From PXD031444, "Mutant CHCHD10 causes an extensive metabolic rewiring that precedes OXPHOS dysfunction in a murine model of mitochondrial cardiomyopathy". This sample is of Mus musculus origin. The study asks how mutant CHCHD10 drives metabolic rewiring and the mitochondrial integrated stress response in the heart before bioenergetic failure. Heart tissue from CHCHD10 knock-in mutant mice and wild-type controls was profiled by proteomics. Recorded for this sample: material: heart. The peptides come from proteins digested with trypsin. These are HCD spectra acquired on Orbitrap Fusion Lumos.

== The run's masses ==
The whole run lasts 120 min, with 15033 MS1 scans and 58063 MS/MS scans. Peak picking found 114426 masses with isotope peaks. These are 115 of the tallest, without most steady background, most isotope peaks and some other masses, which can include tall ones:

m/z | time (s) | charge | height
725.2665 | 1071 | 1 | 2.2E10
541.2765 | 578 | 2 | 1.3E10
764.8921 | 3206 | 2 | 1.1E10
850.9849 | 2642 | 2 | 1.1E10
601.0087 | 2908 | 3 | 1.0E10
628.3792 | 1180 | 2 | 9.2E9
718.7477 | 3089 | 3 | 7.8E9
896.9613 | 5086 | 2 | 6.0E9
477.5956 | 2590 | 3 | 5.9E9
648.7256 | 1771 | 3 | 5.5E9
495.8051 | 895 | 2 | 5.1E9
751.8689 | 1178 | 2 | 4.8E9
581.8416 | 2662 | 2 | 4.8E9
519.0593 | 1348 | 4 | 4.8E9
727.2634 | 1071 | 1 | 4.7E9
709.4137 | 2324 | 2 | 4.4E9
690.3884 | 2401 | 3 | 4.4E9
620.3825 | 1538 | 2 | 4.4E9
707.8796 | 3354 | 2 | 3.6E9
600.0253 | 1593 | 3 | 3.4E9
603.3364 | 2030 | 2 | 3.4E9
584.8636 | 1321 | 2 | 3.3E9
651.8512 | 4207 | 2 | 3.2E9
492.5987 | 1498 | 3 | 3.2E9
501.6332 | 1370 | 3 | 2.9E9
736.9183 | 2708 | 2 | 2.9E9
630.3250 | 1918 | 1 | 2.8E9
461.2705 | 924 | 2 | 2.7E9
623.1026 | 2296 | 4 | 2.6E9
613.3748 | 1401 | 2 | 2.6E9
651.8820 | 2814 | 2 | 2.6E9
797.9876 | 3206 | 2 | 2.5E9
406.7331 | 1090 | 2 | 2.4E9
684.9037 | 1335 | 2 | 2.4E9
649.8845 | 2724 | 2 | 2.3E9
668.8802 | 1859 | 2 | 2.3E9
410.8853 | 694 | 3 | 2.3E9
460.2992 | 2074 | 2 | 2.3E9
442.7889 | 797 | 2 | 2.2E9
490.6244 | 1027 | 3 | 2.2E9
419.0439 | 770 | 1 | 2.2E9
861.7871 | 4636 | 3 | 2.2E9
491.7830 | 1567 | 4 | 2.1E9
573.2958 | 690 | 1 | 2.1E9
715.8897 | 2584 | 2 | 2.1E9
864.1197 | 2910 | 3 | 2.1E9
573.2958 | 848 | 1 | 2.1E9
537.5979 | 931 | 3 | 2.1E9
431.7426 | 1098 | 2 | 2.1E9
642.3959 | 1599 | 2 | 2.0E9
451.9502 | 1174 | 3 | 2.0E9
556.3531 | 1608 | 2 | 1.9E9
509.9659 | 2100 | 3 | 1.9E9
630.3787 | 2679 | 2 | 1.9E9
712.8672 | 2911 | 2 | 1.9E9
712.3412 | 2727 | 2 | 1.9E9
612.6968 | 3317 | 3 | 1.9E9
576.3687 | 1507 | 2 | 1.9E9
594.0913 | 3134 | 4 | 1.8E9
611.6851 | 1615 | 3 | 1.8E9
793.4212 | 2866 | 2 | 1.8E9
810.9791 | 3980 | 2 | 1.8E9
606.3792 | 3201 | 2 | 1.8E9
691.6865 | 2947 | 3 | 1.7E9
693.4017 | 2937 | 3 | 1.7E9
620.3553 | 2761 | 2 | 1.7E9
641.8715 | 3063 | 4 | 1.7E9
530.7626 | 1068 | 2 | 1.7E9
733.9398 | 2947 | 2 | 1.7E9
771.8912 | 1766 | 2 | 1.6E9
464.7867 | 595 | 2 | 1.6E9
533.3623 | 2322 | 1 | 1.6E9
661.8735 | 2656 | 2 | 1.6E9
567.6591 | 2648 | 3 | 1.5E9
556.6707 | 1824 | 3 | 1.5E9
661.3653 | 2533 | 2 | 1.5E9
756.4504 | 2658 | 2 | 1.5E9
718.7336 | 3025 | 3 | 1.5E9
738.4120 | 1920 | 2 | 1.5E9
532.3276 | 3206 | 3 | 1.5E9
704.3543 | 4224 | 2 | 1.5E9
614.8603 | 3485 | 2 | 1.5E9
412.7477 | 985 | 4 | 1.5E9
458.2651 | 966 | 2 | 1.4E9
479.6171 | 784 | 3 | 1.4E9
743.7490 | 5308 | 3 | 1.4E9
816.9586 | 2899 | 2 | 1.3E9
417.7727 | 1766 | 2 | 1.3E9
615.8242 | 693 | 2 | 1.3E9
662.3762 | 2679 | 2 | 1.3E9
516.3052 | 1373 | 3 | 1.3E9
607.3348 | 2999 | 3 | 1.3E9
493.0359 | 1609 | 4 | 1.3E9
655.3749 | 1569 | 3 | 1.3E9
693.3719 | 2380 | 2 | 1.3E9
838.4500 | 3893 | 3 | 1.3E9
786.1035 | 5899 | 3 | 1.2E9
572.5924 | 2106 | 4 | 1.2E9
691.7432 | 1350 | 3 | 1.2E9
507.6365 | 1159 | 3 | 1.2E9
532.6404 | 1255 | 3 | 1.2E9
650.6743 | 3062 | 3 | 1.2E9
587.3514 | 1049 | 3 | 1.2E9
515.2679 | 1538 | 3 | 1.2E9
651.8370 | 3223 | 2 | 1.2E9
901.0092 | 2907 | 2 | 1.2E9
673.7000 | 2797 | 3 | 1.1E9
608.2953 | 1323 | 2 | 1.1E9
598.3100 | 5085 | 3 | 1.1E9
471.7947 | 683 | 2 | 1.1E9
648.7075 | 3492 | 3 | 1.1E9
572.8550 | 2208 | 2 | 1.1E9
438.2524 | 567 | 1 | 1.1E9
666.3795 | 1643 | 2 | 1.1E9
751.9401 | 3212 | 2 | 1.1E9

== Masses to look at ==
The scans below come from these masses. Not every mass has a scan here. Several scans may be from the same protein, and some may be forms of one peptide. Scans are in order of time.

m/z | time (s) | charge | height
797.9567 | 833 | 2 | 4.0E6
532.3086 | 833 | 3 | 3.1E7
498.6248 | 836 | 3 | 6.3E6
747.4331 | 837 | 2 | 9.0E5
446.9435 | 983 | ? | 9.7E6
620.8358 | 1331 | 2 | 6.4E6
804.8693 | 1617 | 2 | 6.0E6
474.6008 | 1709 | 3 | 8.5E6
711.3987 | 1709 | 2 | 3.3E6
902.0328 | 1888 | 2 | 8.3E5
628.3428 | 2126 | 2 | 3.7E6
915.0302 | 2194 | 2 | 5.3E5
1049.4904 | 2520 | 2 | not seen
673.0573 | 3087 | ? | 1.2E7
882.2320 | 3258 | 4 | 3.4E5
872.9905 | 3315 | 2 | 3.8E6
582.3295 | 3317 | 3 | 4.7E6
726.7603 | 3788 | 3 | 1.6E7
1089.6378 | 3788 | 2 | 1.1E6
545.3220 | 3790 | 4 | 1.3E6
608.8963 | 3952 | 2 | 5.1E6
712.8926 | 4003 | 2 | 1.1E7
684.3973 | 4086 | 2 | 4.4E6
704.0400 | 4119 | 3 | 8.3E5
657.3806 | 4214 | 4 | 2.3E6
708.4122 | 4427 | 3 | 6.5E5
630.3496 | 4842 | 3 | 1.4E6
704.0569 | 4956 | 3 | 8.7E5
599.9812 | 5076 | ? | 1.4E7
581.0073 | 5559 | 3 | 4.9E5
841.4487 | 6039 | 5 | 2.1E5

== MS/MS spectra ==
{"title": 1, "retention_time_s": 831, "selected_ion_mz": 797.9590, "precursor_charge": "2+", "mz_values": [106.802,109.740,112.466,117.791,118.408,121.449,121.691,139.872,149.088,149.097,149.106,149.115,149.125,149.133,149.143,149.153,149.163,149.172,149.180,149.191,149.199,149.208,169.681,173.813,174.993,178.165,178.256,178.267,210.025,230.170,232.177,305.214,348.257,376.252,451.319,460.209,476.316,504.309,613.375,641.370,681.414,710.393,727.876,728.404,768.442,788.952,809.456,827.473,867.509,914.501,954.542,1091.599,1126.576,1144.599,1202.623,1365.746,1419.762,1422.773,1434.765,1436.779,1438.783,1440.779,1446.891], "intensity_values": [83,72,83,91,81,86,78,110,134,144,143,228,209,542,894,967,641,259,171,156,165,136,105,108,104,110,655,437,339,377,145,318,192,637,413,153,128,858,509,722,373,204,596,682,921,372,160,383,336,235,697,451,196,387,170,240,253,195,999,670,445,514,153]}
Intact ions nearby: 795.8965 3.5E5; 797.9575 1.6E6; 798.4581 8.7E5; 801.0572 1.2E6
Marked peaks:
- 451.319: y1
- 681.414: y3
- 768.442: y4
- 867.509: y5
- 954.542: y6
- 1091.599: y7
- 376.252: b1
- 504.309: b2
- 641.370: b3
- 728.404: b4
- 827.473: b5
- 914.501: b6
- 1144.599: b8
- 1202.623: y8-NH3
- 710.393: b4-H2O
- 809.456: b5-H2O
- 1126.576: b8-H2O
- 348.257: a1
- 476.316: a2
- 613.375: a3
- 788.952: precursor-H2O²⁺
- 305.214: intact tag
First choice: (tmtpro)-AQHSVSTEK(tmtpro) (near certain)
From: 14 kDa phosphohistidine phosphatase (Phpt1, Q9DAK9)

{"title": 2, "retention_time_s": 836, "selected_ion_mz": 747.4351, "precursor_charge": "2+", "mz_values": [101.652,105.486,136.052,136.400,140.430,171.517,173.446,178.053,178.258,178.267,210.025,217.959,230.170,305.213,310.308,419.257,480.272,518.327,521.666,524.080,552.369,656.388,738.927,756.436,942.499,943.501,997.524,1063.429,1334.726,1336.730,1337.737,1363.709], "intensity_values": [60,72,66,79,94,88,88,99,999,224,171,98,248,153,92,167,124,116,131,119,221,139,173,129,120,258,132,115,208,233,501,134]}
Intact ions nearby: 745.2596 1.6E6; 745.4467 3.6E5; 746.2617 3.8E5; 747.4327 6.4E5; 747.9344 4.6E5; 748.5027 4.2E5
Marked peaks:
- 552.369: y2
- 419.257: b2
- 518.327: b3
- 756.436: b5
- 942.499: b7
- 738.927: precursor-NH3²⁺
- 305.213: intact tag
First choice: (tmtpro)-GGVHTADTK(tmtpro) (near certain)
From: RNA 3'-terminal phosphate cyclase (RtcA, Q9D7H3)

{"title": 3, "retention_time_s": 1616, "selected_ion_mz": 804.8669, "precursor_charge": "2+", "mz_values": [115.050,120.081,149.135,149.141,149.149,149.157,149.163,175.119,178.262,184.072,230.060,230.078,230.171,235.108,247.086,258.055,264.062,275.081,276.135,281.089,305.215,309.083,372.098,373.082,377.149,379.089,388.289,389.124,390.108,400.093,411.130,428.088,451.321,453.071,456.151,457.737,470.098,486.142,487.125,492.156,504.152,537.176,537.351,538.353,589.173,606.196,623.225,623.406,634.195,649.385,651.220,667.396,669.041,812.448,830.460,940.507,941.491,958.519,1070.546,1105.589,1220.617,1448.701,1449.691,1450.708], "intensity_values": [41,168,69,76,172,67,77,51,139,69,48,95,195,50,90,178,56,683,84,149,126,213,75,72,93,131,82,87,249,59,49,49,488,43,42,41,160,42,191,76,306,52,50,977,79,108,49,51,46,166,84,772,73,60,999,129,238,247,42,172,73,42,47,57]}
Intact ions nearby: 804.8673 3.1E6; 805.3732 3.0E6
Marked peaks:
- 451.321: y1
- 538.353: y2
- 667.396: y3
- 830.460: y4
- 958.519: y5
- 1105.589: y6
- 1220.617: y7
- 275.081: b2
- 389.124: b3
- 504.152: b4
- 651.220: b5
- 649.385: y3-H2O
- 812.448: y4-H2O
- 940.507: y5-H2O
- 941.491: y5-NH3
- 258.055: b2-NH3
- 372.098: b3-NH3
- 486.142: b4-H2O
- 487.125: b4-NH3
- 634.195: b5-NH3
- 247.086: a2
- 623.225: a5
- 230.078: internal-ND
- 276.135: internal-FQ
- 377.149: internal-NDF
- 390.108: internal-C(cam)ND
- 537.176: internal-C(cam)NDF
- 120.081: Imm-F
- 305.215: intact tag
First choice: NC(cam)NDFQYESK(tmtpro) (near certain)
From: 14-3-3 protein eta (Ywhah, P68510)

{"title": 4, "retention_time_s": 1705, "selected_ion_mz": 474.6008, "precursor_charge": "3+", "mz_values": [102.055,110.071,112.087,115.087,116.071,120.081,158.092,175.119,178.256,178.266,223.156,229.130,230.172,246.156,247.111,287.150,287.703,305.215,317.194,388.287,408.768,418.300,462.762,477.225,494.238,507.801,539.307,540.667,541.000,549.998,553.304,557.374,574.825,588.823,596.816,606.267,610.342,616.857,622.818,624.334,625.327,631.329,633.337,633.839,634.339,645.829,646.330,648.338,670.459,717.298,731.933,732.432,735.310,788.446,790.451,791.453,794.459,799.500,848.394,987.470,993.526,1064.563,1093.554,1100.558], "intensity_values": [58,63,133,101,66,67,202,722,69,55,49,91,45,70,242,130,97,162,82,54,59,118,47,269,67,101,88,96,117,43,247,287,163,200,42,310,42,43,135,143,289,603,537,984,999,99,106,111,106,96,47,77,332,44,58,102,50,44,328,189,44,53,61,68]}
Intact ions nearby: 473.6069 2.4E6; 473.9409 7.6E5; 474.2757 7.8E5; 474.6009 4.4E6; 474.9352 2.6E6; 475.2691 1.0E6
Marked peaks:
- 175.119: y1
- 246.156: y2
- 317.194: y3
- 477.225: y4
- 606.267: y5
- 735.310: y6
- 848.394: y7
- 418.300: b1
- 287.703: b2²⁺
- 408.768: b4²⁺
- 553.304: b6²⁺
- 588.823: b7²⁺
- 158.092: y1-NH3
- 229.130: y2-NH3
- 717.298: y6-H2O
- 987.470: y8-NH3
- 494.238: y8-NH3²⁺
- 557.374: b2-NH3
- 670.459: b3-NH3
- 799.500: b4-NH3
- 102.055: Imm-E
- 112.087: Imm-R-NH3
- 305.215: intact tag
First choice: (tmtpro)-LRIEEC(cam)AAR (near certain)
From: Methylmalonyl-CoA mutase, mitochondrial (Mmut, P16332)

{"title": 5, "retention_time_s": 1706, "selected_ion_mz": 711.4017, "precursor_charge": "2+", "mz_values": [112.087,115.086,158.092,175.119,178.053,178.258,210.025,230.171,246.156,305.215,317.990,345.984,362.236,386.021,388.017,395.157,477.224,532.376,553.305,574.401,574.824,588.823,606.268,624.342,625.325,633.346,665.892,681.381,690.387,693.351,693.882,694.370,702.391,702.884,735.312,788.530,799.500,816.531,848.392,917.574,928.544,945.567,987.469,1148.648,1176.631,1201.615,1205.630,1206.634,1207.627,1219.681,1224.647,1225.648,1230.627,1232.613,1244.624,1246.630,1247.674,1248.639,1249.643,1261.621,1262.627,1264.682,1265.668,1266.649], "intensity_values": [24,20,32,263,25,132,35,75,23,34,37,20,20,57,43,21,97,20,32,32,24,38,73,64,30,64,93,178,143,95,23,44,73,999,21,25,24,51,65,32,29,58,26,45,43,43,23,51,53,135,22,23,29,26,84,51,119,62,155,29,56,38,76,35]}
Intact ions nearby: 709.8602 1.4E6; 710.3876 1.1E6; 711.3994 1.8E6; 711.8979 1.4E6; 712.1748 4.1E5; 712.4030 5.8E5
The same neutral mass as scan 4, at another charge and at about the same time. Recurring here: scan 4's b6²⁺, b7²⁺, y1, y2, y4, y5, y6 and y7.
Marked peaks:
- 175.119: y1
- 246.156: y2
- 477.224: y4
- 606.268: y5
- 735.312: y6
- 848.392: y7
- 574.401: b2
- 816.531: b4
- 945.567: b5
- 553.305: b6²⁺
- 1176.631: b7
- 588.823: b7²⁺
- 1247.674: b8
- 624.342: b8²⁺
- 158.092: y1-NH3
- 987.469: y8-NH3
- 799.500: b4-NH3
- 928.544: b5-NH3
- 788.530: a4
- 917.574: a5
- 1148.648: a7
- 1219.681: a8
- 702.391: precursor-H2O²⁺
- 702.884: precursor-NH3²⁺
- 112.087: Imm-R-NH3
- 305.215: intact tag
First choice: (tmtpro)-LRIEEC(cam)AAR (very likely)
From: Methylmalonyl-CoA mutase, mitochondrial (Mmut, P16332)

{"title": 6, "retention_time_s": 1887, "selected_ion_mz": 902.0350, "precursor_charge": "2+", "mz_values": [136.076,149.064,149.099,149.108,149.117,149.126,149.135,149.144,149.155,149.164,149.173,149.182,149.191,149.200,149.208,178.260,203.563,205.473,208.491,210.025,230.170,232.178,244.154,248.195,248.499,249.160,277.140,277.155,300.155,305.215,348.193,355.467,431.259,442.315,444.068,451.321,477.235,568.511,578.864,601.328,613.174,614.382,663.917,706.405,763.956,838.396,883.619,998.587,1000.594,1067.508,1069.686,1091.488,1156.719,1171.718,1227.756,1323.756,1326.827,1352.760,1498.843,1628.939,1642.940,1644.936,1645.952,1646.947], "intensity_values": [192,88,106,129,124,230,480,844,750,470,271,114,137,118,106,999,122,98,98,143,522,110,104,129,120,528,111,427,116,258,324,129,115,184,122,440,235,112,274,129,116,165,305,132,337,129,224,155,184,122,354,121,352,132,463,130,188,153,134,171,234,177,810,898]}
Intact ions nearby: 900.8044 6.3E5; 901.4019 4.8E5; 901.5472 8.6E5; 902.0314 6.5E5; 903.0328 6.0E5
Marked peaks:
- 451.321: y1
- 883.619: y2
- 1069.686: y4
- 1156.719: y5
- 578.864: y5²⁺
- 1227.756: y6
- 614.382: y6²⁺
- 1326.827: y7
- 663.917: y7²⁺
- 763.956: y9²⁺
- 277.155: b2
- 348.193: b3
- 477.235: b4
- 249.160: a2
- 300.155: internal-AEV
- 706.405: internal-SGEK(tmtpro)
- 136.076: Imm-Y
- 305.215: intact tag
First choice: YLAEVASGEK(tmtpro)K(tmtpro) (near certain)
From: 14-3-3 protein eta (Ywhah, P68510)

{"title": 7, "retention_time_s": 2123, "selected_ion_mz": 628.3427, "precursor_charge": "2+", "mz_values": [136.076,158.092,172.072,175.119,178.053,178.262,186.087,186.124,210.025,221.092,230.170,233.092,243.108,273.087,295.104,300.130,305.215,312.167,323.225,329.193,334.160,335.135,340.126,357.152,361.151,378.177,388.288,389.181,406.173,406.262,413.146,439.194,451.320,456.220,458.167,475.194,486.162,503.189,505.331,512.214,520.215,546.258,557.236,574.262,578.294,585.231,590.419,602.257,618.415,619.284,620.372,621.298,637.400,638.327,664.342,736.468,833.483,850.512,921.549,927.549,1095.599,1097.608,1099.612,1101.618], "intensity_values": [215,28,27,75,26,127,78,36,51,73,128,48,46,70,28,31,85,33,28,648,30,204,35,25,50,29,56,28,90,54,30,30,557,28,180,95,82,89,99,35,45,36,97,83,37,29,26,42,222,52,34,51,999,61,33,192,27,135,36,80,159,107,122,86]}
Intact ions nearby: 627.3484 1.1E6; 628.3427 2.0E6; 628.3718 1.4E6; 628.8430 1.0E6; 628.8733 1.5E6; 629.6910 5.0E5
Marked peaks:
- 451.320: y1
- 637.400: y2
- 736.468: y3
- 850.512: y4
- 921.549: y5
- 221.092: b2
- 335.135: b3
- 406.173: b4
- 520.215: b5
- 619.284: b6
- 620.372: y2-NH3
- 833.483: y4-NH3
- 503.189: b5-NH3
- 602.257: b6-NH3
- 378.177: a4
- 158.092: internal-NA-CO
- 172.072: internal-GN
- 186.087: internal-NA
- 243.108: internal-GNA
- 300.130: internal-NAN
- 357.152: internal-GNAN
- 136.076: Imm-Y
- 305.215: intact tag
First choice: YGNANVWK(tmtpro) (near certain)
From: Serine/threonine-protein phosphatase 2A catalytic subunit alpha isoform (Ppp2ca, P63330) (or a close relative)

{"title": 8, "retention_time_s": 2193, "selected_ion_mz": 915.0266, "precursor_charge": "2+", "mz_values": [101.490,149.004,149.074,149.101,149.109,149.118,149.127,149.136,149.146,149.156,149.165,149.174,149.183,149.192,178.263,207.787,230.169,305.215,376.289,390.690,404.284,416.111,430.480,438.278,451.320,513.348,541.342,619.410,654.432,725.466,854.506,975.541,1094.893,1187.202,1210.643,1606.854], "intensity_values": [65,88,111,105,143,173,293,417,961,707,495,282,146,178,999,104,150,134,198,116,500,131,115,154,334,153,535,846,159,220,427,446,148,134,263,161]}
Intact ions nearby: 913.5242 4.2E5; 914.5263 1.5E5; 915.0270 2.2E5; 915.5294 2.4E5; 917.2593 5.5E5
Marked peaks:
- 451.320: y1
- 619.410: y3
- 975.541: y7
- 404.284: b1
- 541.342: b2
- 654.432: b3
- 725.466: b4
- 854.506: b5
- 1210.643: b9
- 376.289: a1
- 513.348: a2
- 305.215: intact tag
First choice: (tmtpro)-VHLAEPSGDPAK(tmtpro) (near certain)
From: 14 kDa phosphohistidine phosphatase (Phpt1, Q9DAK9)

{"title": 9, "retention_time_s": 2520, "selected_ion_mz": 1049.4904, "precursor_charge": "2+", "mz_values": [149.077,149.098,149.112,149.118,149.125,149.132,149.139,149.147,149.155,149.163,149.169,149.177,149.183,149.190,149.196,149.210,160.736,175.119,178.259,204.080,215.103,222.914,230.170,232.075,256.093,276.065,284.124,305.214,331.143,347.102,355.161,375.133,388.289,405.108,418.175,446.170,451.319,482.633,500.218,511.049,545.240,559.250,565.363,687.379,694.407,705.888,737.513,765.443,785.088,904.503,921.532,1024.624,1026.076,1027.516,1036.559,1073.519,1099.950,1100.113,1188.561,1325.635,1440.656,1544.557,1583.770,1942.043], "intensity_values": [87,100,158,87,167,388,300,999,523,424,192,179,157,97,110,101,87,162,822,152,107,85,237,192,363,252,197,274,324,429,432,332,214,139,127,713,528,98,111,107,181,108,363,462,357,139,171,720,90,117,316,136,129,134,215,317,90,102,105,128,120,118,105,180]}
Marked peaks:
- 451.319: y1
- 565.363: y2
- 694.407: y3
- 765.443: y4
- 921.532: y6
- 1036.559: y7
- 1325.635: y9
- 1440.656: y10
- 215.103: b2
- 375.133: b3
- 446.170: b4
- 545.240: b5
- 904.503: y6-NH3
- 418.175: a4
- 331.143: internal-C(cam)AV
- 347.102: internal-DC(cam)A
- 405.108: internal-DC(cam)E
- 305.214: intact tag
First choice: VDC(cam)AVLDC(cam)EDGVAENK(tmtpro) (near certain)
From: Citramalyl-CoA lyase, mitochondrial (Clybl, Q8R4N0)

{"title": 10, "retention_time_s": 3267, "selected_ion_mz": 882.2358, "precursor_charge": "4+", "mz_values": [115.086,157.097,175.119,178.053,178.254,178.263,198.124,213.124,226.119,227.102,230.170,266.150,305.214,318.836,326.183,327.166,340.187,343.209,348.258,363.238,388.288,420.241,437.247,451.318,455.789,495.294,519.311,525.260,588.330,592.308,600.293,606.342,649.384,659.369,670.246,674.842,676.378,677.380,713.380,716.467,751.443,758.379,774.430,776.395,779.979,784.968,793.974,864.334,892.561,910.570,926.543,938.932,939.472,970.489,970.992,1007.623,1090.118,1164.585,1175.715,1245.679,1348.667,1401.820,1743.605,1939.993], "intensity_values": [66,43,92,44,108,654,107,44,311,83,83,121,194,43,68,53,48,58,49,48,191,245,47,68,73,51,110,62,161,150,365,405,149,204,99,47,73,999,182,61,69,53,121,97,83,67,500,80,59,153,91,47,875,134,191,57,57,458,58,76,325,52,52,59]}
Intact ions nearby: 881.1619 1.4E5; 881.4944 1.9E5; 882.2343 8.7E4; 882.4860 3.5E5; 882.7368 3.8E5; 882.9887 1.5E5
Marked peaks:
- 175.119: y1
- 343.209: y3
- 600.293: y5
- 713.380: y6
- 939.472: y8
- 1164.585: y10
- 1348.667: y12
- 674.842: y12²⁺
- 970.489: y18²⁺
- 420.241: b1
- 519.311: b2
- 606.342: b3
- 677.380: b4
- 774.430: b5
- 793.974: b10²⁺
- 926.543: b13²⁺
- 326.183: y3-NH3
- 588.330: b3-H2O
- 659.369: b4-H2O
- 784.968: b10-H2O²⁺
- 649.384: a4
- 198.124: internal-QP-CO
- 226.119: internal-QP
- 227.102: internal-PQ(deam)
- 266.150: internal-APP
- 327.166: internal-PTQ
- 340.187: internal-PQ(deam)I
- 592.308: internal-PPAPTQ
- 716.467: internal-PVSK(tmtpro)
- 910.570: internal-PPPVSK(tmtpro)
- 305.214: intact tag
- 970.992: y18²⁺ isotope
First choice: (tmtpro)-DVSAPPPVSK(tmtpro)PPAPTQPSPQPQ(deam)IPC(cam)PAR (near certain)
From: Pyruvate dehydrogenase protein X component, mitochondrial (Pdhx, Q8BKZ9)

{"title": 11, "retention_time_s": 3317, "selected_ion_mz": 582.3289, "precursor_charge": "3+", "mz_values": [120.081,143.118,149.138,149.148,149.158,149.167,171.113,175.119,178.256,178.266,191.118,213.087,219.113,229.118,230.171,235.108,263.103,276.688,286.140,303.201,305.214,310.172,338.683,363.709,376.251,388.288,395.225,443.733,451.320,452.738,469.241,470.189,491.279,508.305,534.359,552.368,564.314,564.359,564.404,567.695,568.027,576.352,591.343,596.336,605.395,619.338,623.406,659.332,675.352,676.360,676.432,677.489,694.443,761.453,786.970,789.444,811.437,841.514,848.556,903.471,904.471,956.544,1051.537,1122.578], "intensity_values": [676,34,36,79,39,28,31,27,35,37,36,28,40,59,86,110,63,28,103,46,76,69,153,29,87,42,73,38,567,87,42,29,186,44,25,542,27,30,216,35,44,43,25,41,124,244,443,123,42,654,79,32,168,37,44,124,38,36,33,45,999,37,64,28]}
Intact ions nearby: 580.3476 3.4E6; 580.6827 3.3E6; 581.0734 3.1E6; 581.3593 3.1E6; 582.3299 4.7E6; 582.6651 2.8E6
Marked peaks:
- 451.320: y1
- 552.368: y2
- 276.688: y2²⁺
- 623.406: y3
- 694.443: y4
- 841.514: y5
- 956.544: y6
- 376.251: b1
- 491.279: b2
- 619.338: b3
- 676.360: b4
- 789.444: b5
- 904.471: b6
- 1051.537: b7
- 1122.578: b8
- 534.359: y2-H2O
- 605.395: y3-H2O
- 303.201: y3-H2O²⁺
- 676.432: y4-H2O
- 659.332: b4-NH3
- 591.343: a3
- 761.453: a5
- 143.118: internal-GL-CO
- 171.113: internal-GL
- 191.118: internal-FA-CO
- 219.113: internal-FA
- 229.118: internal-LD
- 235.108: internal-DF-CO
- 263.103: internal-DF
- 286.140: internal-GLD
- 120.081: Imm-F
- 305.214: intact tag
First choice: (tmtpro)-ADQGLDFAATK(tmtpro) (near certain)
From: Microtubule-associated protein 2 (Map2, P20357)

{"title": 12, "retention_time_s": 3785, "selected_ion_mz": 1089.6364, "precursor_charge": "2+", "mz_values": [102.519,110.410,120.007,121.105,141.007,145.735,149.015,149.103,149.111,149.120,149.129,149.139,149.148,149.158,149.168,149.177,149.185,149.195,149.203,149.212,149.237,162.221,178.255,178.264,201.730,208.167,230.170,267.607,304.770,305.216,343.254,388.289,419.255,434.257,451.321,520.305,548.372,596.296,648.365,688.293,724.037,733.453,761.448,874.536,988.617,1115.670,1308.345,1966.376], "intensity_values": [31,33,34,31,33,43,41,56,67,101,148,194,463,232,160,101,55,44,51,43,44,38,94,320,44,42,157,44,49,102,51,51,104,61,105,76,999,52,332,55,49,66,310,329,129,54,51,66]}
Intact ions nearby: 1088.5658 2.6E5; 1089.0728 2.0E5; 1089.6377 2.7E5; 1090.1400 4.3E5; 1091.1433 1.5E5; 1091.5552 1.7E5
Marked peaks:
- 451.321: y1
- 548.372: y2
- 419.255: b1
- 520.305: b2
- 648.365: b3
- 761.448: b4
- 874.536: b5
- 1115.670: b7
- 733.453: a4
- 305.216: intact tag
First choice: (tmtpro)-NTQIIIQEESGIPK(tmtpro) (near certain)
From: Methylmalonyl-CoA mutase, mitochondrial (Mmut, P16332)

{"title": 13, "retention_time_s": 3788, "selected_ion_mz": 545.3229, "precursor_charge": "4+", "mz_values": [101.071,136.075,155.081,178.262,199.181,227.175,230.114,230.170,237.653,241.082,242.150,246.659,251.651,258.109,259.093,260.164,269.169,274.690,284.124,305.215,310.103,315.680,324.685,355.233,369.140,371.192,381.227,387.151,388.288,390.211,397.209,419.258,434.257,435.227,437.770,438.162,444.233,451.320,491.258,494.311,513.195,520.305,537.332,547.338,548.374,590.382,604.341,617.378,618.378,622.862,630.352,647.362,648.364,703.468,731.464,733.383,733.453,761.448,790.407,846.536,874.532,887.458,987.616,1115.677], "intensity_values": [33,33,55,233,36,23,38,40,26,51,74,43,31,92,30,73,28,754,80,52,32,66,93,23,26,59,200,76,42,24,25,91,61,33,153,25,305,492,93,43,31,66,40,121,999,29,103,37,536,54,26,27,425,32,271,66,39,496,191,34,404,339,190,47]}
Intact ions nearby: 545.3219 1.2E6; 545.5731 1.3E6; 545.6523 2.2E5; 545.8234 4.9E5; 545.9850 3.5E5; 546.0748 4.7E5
Same neutral mass as scan 12, at another charge and at about the same time. Recurring here: scan 12's b1, b2, b3, b4, b5, b7, y1 and y2.
Marked peaks:
- 451.320: y1
- 548.374: y2
- 274.690: y2²⁺
- 419.258: b1
- 520.305: b2
- 648.364: b3
- 761.448: b4
- 874.532: b5
- 987.616: b6
- 1115.677: b7
- 630.352: b3-H2O
- 733.453: a4
- 846.536: a5
- 199.181: internal-II-CO
- 227.175: internal-II
- 230.114: internal-TQ
- 241.082: internal-EE-H2O
- 242.150: internal-QI
- 258.109: internal-QE
- 259.093: internal-EE
- 355.233: internal-QII
- 369.140: internal-QEE-H2O
- 371.192: internal-IQE
- 387.151: internal-QEE
- 101.071: Imm-Q
- 305.215: intact tag
First choice: (tmtpro)-NTQIIIQEESGIPK(tmtpro) (near certain)
From: Methylmalonyl-CoA mutase, mitochondrial (Mmut, P16332)

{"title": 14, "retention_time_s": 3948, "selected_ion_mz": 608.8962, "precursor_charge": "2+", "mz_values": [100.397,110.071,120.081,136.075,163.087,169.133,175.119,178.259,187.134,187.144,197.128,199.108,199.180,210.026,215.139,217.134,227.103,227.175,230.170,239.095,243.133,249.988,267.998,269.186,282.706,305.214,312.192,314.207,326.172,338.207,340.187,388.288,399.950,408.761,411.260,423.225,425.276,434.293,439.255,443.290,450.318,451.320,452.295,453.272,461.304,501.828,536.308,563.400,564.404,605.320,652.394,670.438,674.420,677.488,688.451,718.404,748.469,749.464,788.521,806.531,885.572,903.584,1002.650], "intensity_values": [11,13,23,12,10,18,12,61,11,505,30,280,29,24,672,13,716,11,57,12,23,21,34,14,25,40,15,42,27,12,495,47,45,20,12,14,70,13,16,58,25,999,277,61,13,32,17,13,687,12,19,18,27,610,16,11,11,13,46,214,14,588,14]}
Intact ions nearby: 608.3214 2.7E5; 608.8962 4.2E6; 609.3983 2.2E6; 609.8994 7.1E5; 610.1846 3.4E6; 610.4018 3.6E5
Marked peaks:
- 451.320: y1
- 564.404: y2
- 677.488: y3
- 806.531: y4
- 903.584: y5
- 452.295: y5²⁺
- 1002.650: y6
- 501.828: y6²⁺
- 215.139: b2
- 314.207: b3
- 411.260: b4
- 434.293: y1-NH3
- 788.521: y4-H2O
- 885.572: y5-H2O
- 443.290: y5-H2O²⁺
- 197.128: b2-H2O
- 187.144: a2
- 199.108: internal-PE-CO
- 199.180: internal-LI-CO
- 227.103: internal-PE
- 227.175: internal-LI
- 243.133: internal-EL
- 326.172: internal-VPE
- 340.187: internal-PEL
- 439.255: internal-LVPE
- 453.272: internal-PELI
- 305.214: intact tag
First choice: TLVPELIK(tmtpro) (near certain)
From: Methylmalonyl-CoA mutase, mitochondrial (Mmut, P16332)

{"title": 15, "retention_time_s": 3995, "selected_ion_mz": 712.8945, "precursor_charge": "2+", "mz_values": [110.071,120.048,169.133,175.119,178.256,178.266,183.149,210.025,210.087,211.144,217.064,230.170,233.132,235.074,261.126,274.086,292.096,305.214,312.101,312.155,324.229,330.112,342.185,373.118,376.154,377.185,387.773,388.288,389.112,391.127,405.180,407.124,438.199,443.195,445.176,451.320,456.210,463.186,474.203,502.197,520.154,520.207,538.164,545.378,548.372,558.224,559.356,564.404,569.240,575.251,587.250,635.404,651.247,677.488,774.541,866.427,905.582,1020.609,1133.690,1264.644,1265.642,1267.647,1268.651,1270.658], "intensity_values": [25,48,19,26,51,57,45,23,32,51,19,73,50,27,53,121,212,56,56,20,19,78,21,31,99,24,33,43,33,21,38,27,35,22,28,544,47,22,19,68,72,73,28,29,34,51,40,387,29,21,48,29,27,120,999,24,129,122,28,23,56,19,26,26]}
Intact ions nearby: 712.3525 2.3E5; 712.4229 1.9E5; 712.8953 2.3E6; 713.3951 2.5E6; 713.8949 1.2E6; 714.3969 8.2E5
Marked peaks:
- 451.320: y1
- 564.404: y2
- 677.488: y3
- 774.541: y4
- 905.582: y5
- 1020.609: y6
- 1133.690: y7
- 292.096: b3
- 405.180: b4
- 520.207: b5
- 651.247: b6
- 274.086: b3-H2O
- 456.210: b5-CH4SO
- 502.197: b5-H2O
- 587.250: b6-CH4SO
- 377.185: a4
- 183.149: internal-PL-CO
- 211.144: internal-PL
- 217.064: internal-SM(ox)-H2O
- 233.132: internal-M(ox)I-CO
- 235.074: internal-SM(ox)
- 261.126: internal-M(ox)I
- 324.229: internal-PLL
- 342.185: internal-MPL
- 376.154: internal-M(ox)ID
- 463.186: internal-SM(ox)ID
- 305.214: intact tag
First choice: GSM(ox)IDMPLLK(tmtpro) (near certain)
From: Citramalyl-CoA lyase, mitochondrial (Clybl, Q8R4N0)

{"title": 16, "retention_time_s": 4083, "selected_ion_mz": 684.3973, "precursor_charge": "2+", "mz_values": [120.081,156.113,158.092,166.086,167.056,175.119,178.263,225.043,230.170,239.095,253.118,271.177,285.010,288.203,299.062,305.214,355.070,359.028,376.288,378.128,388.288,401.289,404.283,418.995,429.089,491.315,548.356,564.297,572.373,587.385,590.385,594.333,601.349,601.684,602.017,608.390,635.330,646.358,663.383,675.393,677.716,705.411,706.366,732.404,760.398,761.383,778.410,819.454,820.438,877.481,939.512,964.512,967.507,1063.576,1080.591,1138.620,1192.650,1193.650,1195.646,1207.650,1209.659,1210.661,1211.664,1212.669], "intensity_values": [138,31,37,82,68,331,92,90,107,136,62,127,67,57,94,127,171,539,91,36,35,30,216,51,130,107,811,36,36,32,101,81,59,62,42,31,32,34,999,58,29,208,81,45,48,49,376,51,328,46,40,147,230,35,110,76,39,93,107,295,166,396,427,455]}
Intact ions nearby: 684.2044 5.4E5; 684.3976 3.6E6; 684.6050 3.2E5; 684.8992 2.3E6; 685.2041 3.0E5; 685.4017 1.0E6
Marked peaks:
- 175.119: y1
- 288.203: y2
- 401.289: y3
- 548.356: y4
- 663.383: y5
- 778.410: y6
- 877.481: y7
- 964.512: y8
- 404.283: b1
- 491.315: b2
- 590.385: b3
- 705.411: b4
- 820.438: b5
- 967.507: b6
- 1080.591: b7
- 158.092: y1-NH3
- 271.177: y2-NH3
- 646.358: y5-NH3
- 760.398: y6-H2O
- 761.383: y6-NH3
- 572.373: b3-H2O
- 376.288: a1
- 939.512: a6
- 675.393: precursor-H2O²⁺
- 378.128: internal-N(deam)DF
- 120.081: Imm-F
- 305.214: intact tag
First choice: (tmtpro)-VSVN(deam)DFIIR (near certain)
From: Pyruvate dehydrogenase protein X component, mitochondrial (Pdhx, Q8BKZ9)

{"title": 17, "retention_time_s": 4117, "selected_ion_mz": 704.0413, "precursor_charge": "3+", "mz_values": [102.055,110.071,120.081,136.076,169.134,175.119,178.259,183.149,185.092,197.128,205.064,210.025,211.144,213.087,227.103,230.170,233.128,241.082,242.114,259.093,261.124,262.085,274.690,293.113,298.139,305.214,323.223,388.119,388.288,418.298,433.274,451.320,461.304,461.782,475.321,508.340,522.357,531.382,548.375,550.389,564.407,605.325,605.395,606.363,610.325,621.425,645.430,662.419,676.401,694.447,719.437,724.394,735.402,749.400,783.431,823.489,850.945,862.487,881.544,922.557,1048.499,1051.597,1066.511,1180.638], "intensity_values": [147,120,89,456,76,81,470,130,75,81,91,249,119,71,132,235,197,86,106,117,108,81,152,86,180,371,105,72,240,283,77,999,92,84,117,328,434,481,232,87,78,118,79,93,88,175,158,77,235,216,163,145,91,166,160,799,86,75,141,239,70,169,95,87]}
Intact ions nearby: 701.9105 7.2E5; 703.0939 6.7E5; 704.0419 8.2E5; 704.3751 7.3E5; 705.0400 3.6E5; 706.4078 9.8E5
Marked peaks:
- 451.320: y1
- 522.357: y2
- 783.431: y5
- 418.298: b1
- 531.382: b2
- 694.447: b3
- 823.489: b4
- 922.557: b5
- 1051.597: b6
- 1180.638: b7
- 605.395: y3-CH4SO
- 662.419: y4-CH4SO
- 719.437: y5-CH4SO
- 262.085: internal-M(ox)GG
- 102.055: Imm-E
- 136.076: Imm-Y
- 305.214: intact tag
First choice: (tmtpro)-LIYEVEEM(ox)GGM(ox)AK(tmtpro) (near certain)
From: Methylmalonyl-CoA mutase, mitochondrial (Mmut, P16332)

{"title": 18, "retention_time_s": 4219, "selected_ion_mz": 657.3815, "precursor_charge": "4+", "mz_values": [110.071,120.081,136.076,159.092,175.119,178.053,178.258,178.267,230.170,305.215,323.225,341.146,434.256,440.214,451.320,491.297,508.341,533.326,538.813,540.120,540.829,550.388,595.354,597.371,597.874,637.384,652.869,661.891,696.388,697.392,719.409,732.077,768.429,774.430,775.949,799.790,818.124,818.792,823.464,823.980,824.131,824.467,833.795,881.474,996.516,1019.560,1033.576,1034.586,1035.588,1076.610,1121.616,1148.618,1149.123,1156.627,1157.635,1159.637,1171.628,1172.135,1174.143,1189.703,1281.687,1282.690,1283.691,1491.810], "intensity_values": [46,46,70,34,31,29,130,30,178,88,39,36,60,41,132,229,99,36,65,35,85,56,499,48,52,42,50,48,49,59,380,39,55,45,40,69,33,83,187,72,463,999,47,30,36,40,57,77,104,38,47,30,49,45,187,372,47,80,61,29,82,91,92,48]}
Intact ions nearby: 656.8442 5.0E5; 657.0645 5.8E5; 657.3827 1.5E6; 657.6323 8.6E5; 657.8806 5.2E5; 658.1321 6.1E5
Marked peaks:
- 451.320: y1
- 508.341: y2
- 637.384: y3
- 823.464: y4
- 1076.610: y6
- 538.813: y6²⁺
- 1189.703: y7
- 595.354: y7²⁺
- 652.869: y8²⁺
- 434.256: b1
- 491.297: b3²⁺
- 540.829: b4²⁺
- 597.371: b5²⁺
- 661.891: b6²⁺
- 719.409: b7²⁺
- 775.949: b8²⁺
- 159.092: Imm-W
- 305.215: intact tag
- 597.874: b5²⁺ isotope
First choice: (tmtpro)-EK(tmtpro)DVLEDIPRWEGK(tmtpro) (near certain)
From: Microtubule-associated protein 2 (Map2, P20357)

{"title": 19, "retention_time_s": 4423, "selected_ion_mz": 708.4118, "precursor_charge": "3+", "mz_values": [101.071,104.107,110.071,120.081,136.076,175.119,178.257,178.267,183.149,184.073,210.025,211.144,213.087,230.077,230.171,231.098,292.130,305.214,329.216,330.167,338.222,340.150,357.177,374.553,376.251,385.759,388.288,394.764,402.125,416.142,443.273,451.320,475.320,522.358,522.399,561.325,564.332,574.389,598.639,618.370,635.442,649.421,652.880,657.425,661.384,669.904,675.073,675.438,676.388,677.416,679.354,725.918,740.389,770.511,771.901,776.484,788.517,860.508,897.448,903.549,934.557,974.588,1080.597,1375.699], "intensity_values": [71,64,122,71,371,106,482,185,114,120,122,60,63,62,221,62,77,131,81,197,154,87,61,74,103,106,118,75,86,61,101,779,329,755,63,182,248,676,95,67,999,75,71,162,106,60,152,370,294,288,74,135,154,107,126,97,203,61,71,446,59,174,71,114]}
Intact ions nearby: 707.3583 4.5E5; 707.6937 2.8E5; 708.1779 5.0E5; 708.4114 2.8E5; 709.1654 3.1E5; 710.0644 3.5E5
Marked peaks:
- 451.320: y1
- 522.358: y2
- 635.442: y3
- 376.251: b1
- 475.320: b2
- 574.389: b3
- 675.438: b4
- 788.517: b5
- 903.549: b6
- 974.588: b7
- 1375.699: b11
- 394.764: y5-NH3²⁺
- 657.425: b4-H2O
- 770.511: b5-H2O
- 230.077: internal-ND
- 330.167: internal-TLD
- 402.125: internal-NDDG
- 416.142: internal-DAND
- 305.214: intact tag
First choice: (tmtpro)-AVVTLDANDDGILAK(tmtpro) (near certain)
From: Pyruvate dehydrogenase protein X component, mitochondrial (Pdhx, Q8BKZ9)

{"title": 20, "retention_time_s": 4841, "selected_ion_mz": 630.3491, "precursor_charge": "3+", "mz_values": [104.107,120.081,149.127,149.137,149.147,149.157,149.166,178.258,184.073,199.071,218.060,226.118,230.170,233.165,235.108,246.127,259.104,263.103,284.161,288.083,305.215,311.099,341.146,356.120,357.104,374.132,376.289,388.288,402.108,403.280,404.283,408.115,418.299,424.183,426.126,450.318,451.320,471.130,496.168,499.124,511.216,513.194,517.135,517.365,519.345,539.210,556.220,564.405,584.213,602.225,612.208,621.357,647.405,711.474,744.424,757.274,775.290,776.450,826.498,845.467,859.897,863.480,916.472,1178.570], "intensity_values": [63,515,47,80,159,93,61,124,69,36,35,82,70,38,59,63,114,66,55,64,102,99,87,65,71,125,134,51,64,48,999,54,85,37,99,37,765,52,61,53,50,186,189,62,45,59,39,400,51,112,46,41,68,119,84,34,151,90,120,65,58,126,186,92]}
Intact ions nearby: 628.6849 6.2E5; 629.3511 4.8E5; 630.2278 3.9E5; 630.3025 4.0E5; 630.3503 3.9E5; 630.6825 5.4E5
Marked peaks:
- 451.320: y1
- 564.405: y2
- 711.474: y3
- 826.498: y4
- 404.283: b1
- 744.424: b4
- 916.472: b6
- 1178.570: b8
- 376.289: a1
- 226.118: internal-PQ
- 235.108: internal-DF-CO
- 263.103: internal-DF
- 288.083: internal-DGD
- 341.146: internal-PQD
- 513.194: internal-PQDGD
- 120.081: Imm-F
- 305.215: intact tag
First choice: (tmtpro)-VPQDGDFDFLK(tmtpro) (near certain)
From: Serine/threonine-protein kinase 3 (Stk3, Q9JI10)

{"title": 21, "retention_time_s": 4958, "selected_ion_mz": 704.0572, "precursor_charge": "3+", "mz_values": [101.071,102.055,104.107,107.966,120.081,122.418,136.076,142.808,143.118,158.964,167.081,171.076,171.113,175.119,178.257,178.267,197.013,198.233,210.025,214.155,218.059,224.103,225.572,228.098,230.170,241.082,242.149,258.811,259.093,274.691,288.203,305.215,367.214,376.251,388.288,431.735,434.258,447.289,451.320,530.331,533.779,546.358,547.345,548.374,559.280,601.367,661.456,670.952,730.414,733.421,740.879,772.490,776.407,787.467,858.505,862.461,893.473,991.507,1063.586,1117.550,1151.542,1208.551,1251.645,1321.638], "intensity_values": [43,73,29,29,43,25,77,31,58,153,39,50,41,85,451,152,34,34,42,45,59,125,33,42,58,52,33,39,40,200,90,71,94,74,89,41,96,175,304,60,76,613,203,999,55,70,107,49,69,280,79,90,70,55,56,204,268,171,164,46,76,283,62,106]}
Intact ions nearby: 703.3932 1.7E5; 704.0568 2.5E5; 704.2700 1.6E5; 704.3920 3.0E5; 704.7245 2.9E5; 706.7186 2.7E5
Marked peaks:
- 451.320: y1
- 548.374: y2
- 274.691: y2²⁺
- 661.456: y3
- 434.258: b1
- 547.345: b2
- 733.421: b3
- 862.461: b4
- 991.507: b5
- 1151.542: b6
- 1208.551: b7
- 1321.638: b8
- 772.490: y4-NH3
- 143.118: internal-GL-CO
- 171.113: internal-GL
- 214.155: internal-LQ-CO
- 218.059: internal-C(cam)G
- 241.082: internal-EE-H2O
- 242.149: internal-LQ
- 259.093: internal-EE
- 101.071: Imm-Q
- 102.055: Imm-E
- 305.215: intact tag
First choice: (tmtpro)-ELWEEC(cam)GLQLPK(tmtpro) (near certain)
From: m7GpppN-mRNA hydrolase NUDT17 (Nudt17, Q9CWD3)
Another precursor seems to contribute: (tmtpro)-AAVPSGASTGIYEALELR, charge 3, m/z 703.72; its peaks: y1 175.119, y2 288.203, b2 447.289, y4 530.331, b3 546.358, y5 601.367, y6 730.414, b6 787.467, b7 858.505, y7 893.473, y9 1063.586

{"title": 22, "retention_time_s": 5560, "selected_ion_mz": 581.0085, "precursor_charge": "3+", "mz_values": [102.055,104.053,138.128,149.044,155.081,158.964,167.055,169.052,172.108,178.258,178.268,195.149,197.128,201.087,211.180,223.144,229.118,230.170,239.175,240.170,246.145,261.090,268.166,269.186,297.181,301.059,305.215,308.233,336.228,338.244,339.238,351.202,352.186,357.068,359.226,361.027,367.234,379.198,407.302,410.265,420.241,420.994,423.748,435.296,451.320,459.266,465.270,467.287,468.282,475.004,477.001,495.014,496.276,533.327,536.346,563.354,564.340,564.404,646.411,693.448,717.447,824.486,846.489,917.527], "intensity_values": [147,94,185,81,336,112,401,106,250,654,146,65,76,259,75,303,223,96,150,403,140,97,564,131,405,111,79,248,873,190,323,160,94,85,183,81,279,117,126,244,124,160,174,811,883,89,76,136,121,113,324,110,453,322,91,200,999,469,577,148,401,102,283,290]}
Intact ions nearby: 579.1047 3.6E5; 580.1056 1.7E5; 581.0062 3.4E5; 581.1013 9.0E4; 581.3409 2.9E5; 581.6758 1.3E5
Marked peaks:
- 451.320: y1
- 564.404: y2
- 693.448: y3
- 824.486: y4
- 420.241: b1
- 533.327: b2
- 646.411: b3
- 717.447: b4
- 846.489: b5
- 917.527: b6
- 102.055: Imm-E
- 104.053: Imm-M
- 305.215: intact tag
First choice: (tmtpro)-DLIAEAMEIK(tmtpro) (near certain)
From: Serine/threonine-protein kinase 3 (Stk3, Q9JI10)

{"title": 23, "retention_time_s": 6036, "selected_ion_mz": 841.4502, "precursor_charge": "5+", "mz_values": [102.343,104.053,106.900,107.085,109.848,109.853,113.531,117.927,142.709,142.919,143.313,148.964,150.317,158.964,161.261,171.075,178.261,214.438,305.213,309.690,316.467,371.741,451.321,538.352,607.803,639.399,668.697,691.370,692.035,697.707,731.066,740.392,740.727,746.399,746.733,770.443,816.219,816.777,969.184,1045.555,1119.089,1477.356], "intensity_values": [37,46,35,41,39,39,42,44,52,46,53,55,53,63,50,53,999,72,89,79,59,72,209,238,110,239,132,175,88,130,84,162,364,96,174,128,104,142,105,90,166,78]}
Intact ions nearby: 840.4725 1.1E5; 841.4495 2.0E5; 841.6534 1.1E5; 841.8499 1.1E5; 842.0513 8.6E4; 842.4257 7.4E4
Marked peaks:
- 451.321: y1
- 538.352: y2
- 639.399: y3
- 770.443: y4
- 607.803: b8²⁺
- 1045.555: b13²⁺
- 1119.089: b14²⁺
- 746.399: b14³⁺
- 104.053: Imm-M
- 305.213: intact tag
- 746.733: b14³⁺ isotope
First choice: (tmtpro)-GQEHTIDELK(tmtpro)QDSFPISLEQAVTDAAMTSK(tmtpro) picked at isotope +1 (toss-up)
From: Microtubule-associated protein 2 (Map2, P20357), if the peptide is right

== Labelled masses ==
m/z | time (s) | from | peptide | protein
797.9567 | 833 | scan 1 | (tmtpro)-AQHSVSTEK(tmtpro) | Phpt1
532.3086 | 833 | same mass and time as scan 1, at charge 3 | (tmtpro)-AQHSVSTEK(tmtpro) | Phpt1
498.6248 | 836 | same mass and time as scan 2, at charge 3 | (tmtpro)-GGVHTADTK(tmtpro) | RtcA
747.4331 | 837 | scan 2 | (tmtpro)-GGVHTADTK(tmtpro) | RtcA
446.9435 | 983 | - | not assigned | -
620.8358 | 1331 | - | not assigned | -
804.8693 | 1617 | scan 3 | NC(cam)NDFQYESK(tmtpro) | Ywhah
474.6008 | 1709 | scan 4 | (tmtpro)-LRIEEC(cam)AAR | Mmut
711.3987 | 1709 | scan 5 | (tmtpro)-LRIEEC(cam)AAR | Mmut
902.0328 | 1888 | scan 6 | YLAEVASGEK(tmtpro)K(tmtpro) | Ywhah
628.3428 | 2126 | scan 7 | YGNANVWK(tmtpro) | Ppp2ca (or a close relative)
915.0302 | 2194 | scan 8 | (tmtpro)-VHLAEPSGDPAK(tmtpro) | Phpt1
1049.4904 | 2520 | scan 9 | VDC(cam)AVLDC(cam)EDGVAENK(tmtpro) | Clybl
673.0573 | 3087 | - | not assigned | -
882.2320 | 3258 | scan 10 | (tmtpro)-DVSAPPPVSK(tmtpro)PPAPTQPSPQPQ(deam)IPC(cam)PAR | Pdhx
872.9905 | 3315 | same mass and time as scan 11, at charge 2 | (tmtpro)-ADQGLDFAATK(tmtpro) | Map2
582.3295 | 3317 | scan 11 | (tmtpro)-ADQGLDFAATK(tmtpro) | Map2
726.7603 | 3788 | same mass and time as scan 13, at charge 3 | (tmtpro)-NTQIIIQEESGIPK(tmtpro) | Mmut
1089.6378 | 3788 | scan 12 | (tmtpro)-NTQIIIQEESGIPK(tmtpro) | Mmut
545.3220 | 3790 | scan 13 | (tmtpro)-NTQIIIQEESGIPK(tmtpro) | Mmut
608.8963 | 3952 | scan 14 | TLVPELIK(tmtpro) | Mmut
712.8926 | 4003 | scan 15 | GSM(ox)IDMPLLK(tmtpro) | Clybl
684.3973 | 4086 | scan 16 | (tmtpro)-VSVN(deam)DFIIR | Pdhx
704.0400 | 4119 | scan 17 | (tmtpro)-LIYEVEEM(ox)GGM(ox)AK(tmtpro) | Mmut
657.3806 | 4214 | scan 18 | (tmtpro)-EK(tmtpro)DVLEDIPRWEGK(tmtpro) | Map2
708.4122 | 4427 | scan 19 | (tmtpro)-AVVTLDANDDGILAK(tmtpro) | Pdhx
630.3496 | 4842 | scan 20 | (tmtpro)-VPQDGDFDFLK(tmtpro) | Stk3
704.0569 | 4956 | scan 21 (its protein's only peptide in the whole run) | (tmtpro)-ELWEEC(cam)GLQLPK(tmtpro) | Nudt17 (rests on one peptide)
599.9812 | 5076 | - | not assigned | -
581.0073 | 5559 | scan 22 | (tmtpro)-DLIAEAMEIK(tmtpro) | Stk3
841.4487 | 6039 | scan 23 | (tmtpro)-GQEHTIDELK(tmtpro)QDSFPISLEQAVTDAAMTSK(tmtpro) picked at isotope +1 (uncertain) | Map2, if the peptide is right

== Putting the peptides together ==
- Scans 1 and 8: 2 peptides of 14 kDa phosphohistidine phosphatase (Phpt1, Q9DAK9). These scans cover residues 26-37 and 99-107 of its 124 residues.
- Scans 3 and 6: 2 peptides of 14-3-3 protein eta (Ywhah, P68510). These scans cover residues 111-120 and 133-143 of its 246 residues.
- Scans 4, 5, 12, 13, 14 and 17: 4 peptides of Methylmalonyl-CoA mutase, mitochondrial (Mmut, P16332). These scans cover residues 405-418, 443-455, 464-472 and 678-685 of its 748 residues.
- Scans 9 and 15: 2 peptides of Citramalyl-CoA lyase, mitochondrial (Clybl, Q8R4N0). These scans cover residues 65-80 and 314-323 of its 338 residues.
- Scans 10, 16 and 19: 3 peptides of Pyruvate dehydrogenase protein X component, mitochondrial (Pdhx, Q8BKZ9). These scans cover residues 98-112, 146-173 and 326-334 of its 501 residues.
- Scans 11 and 18: 2 peptides of Microtubule-associated protein 2 (Map2, P20357). These scans cover residues 292-305 and 1036-1046 of its 1828 residues. Scan 23 may belong here too.
- Scans 20 and 22: 2 peptides of Serine/threonine-protein kinase 3 (Stk3, Q9JI10). These scans cover residues 289-298 and 437-447 of its 497 residues.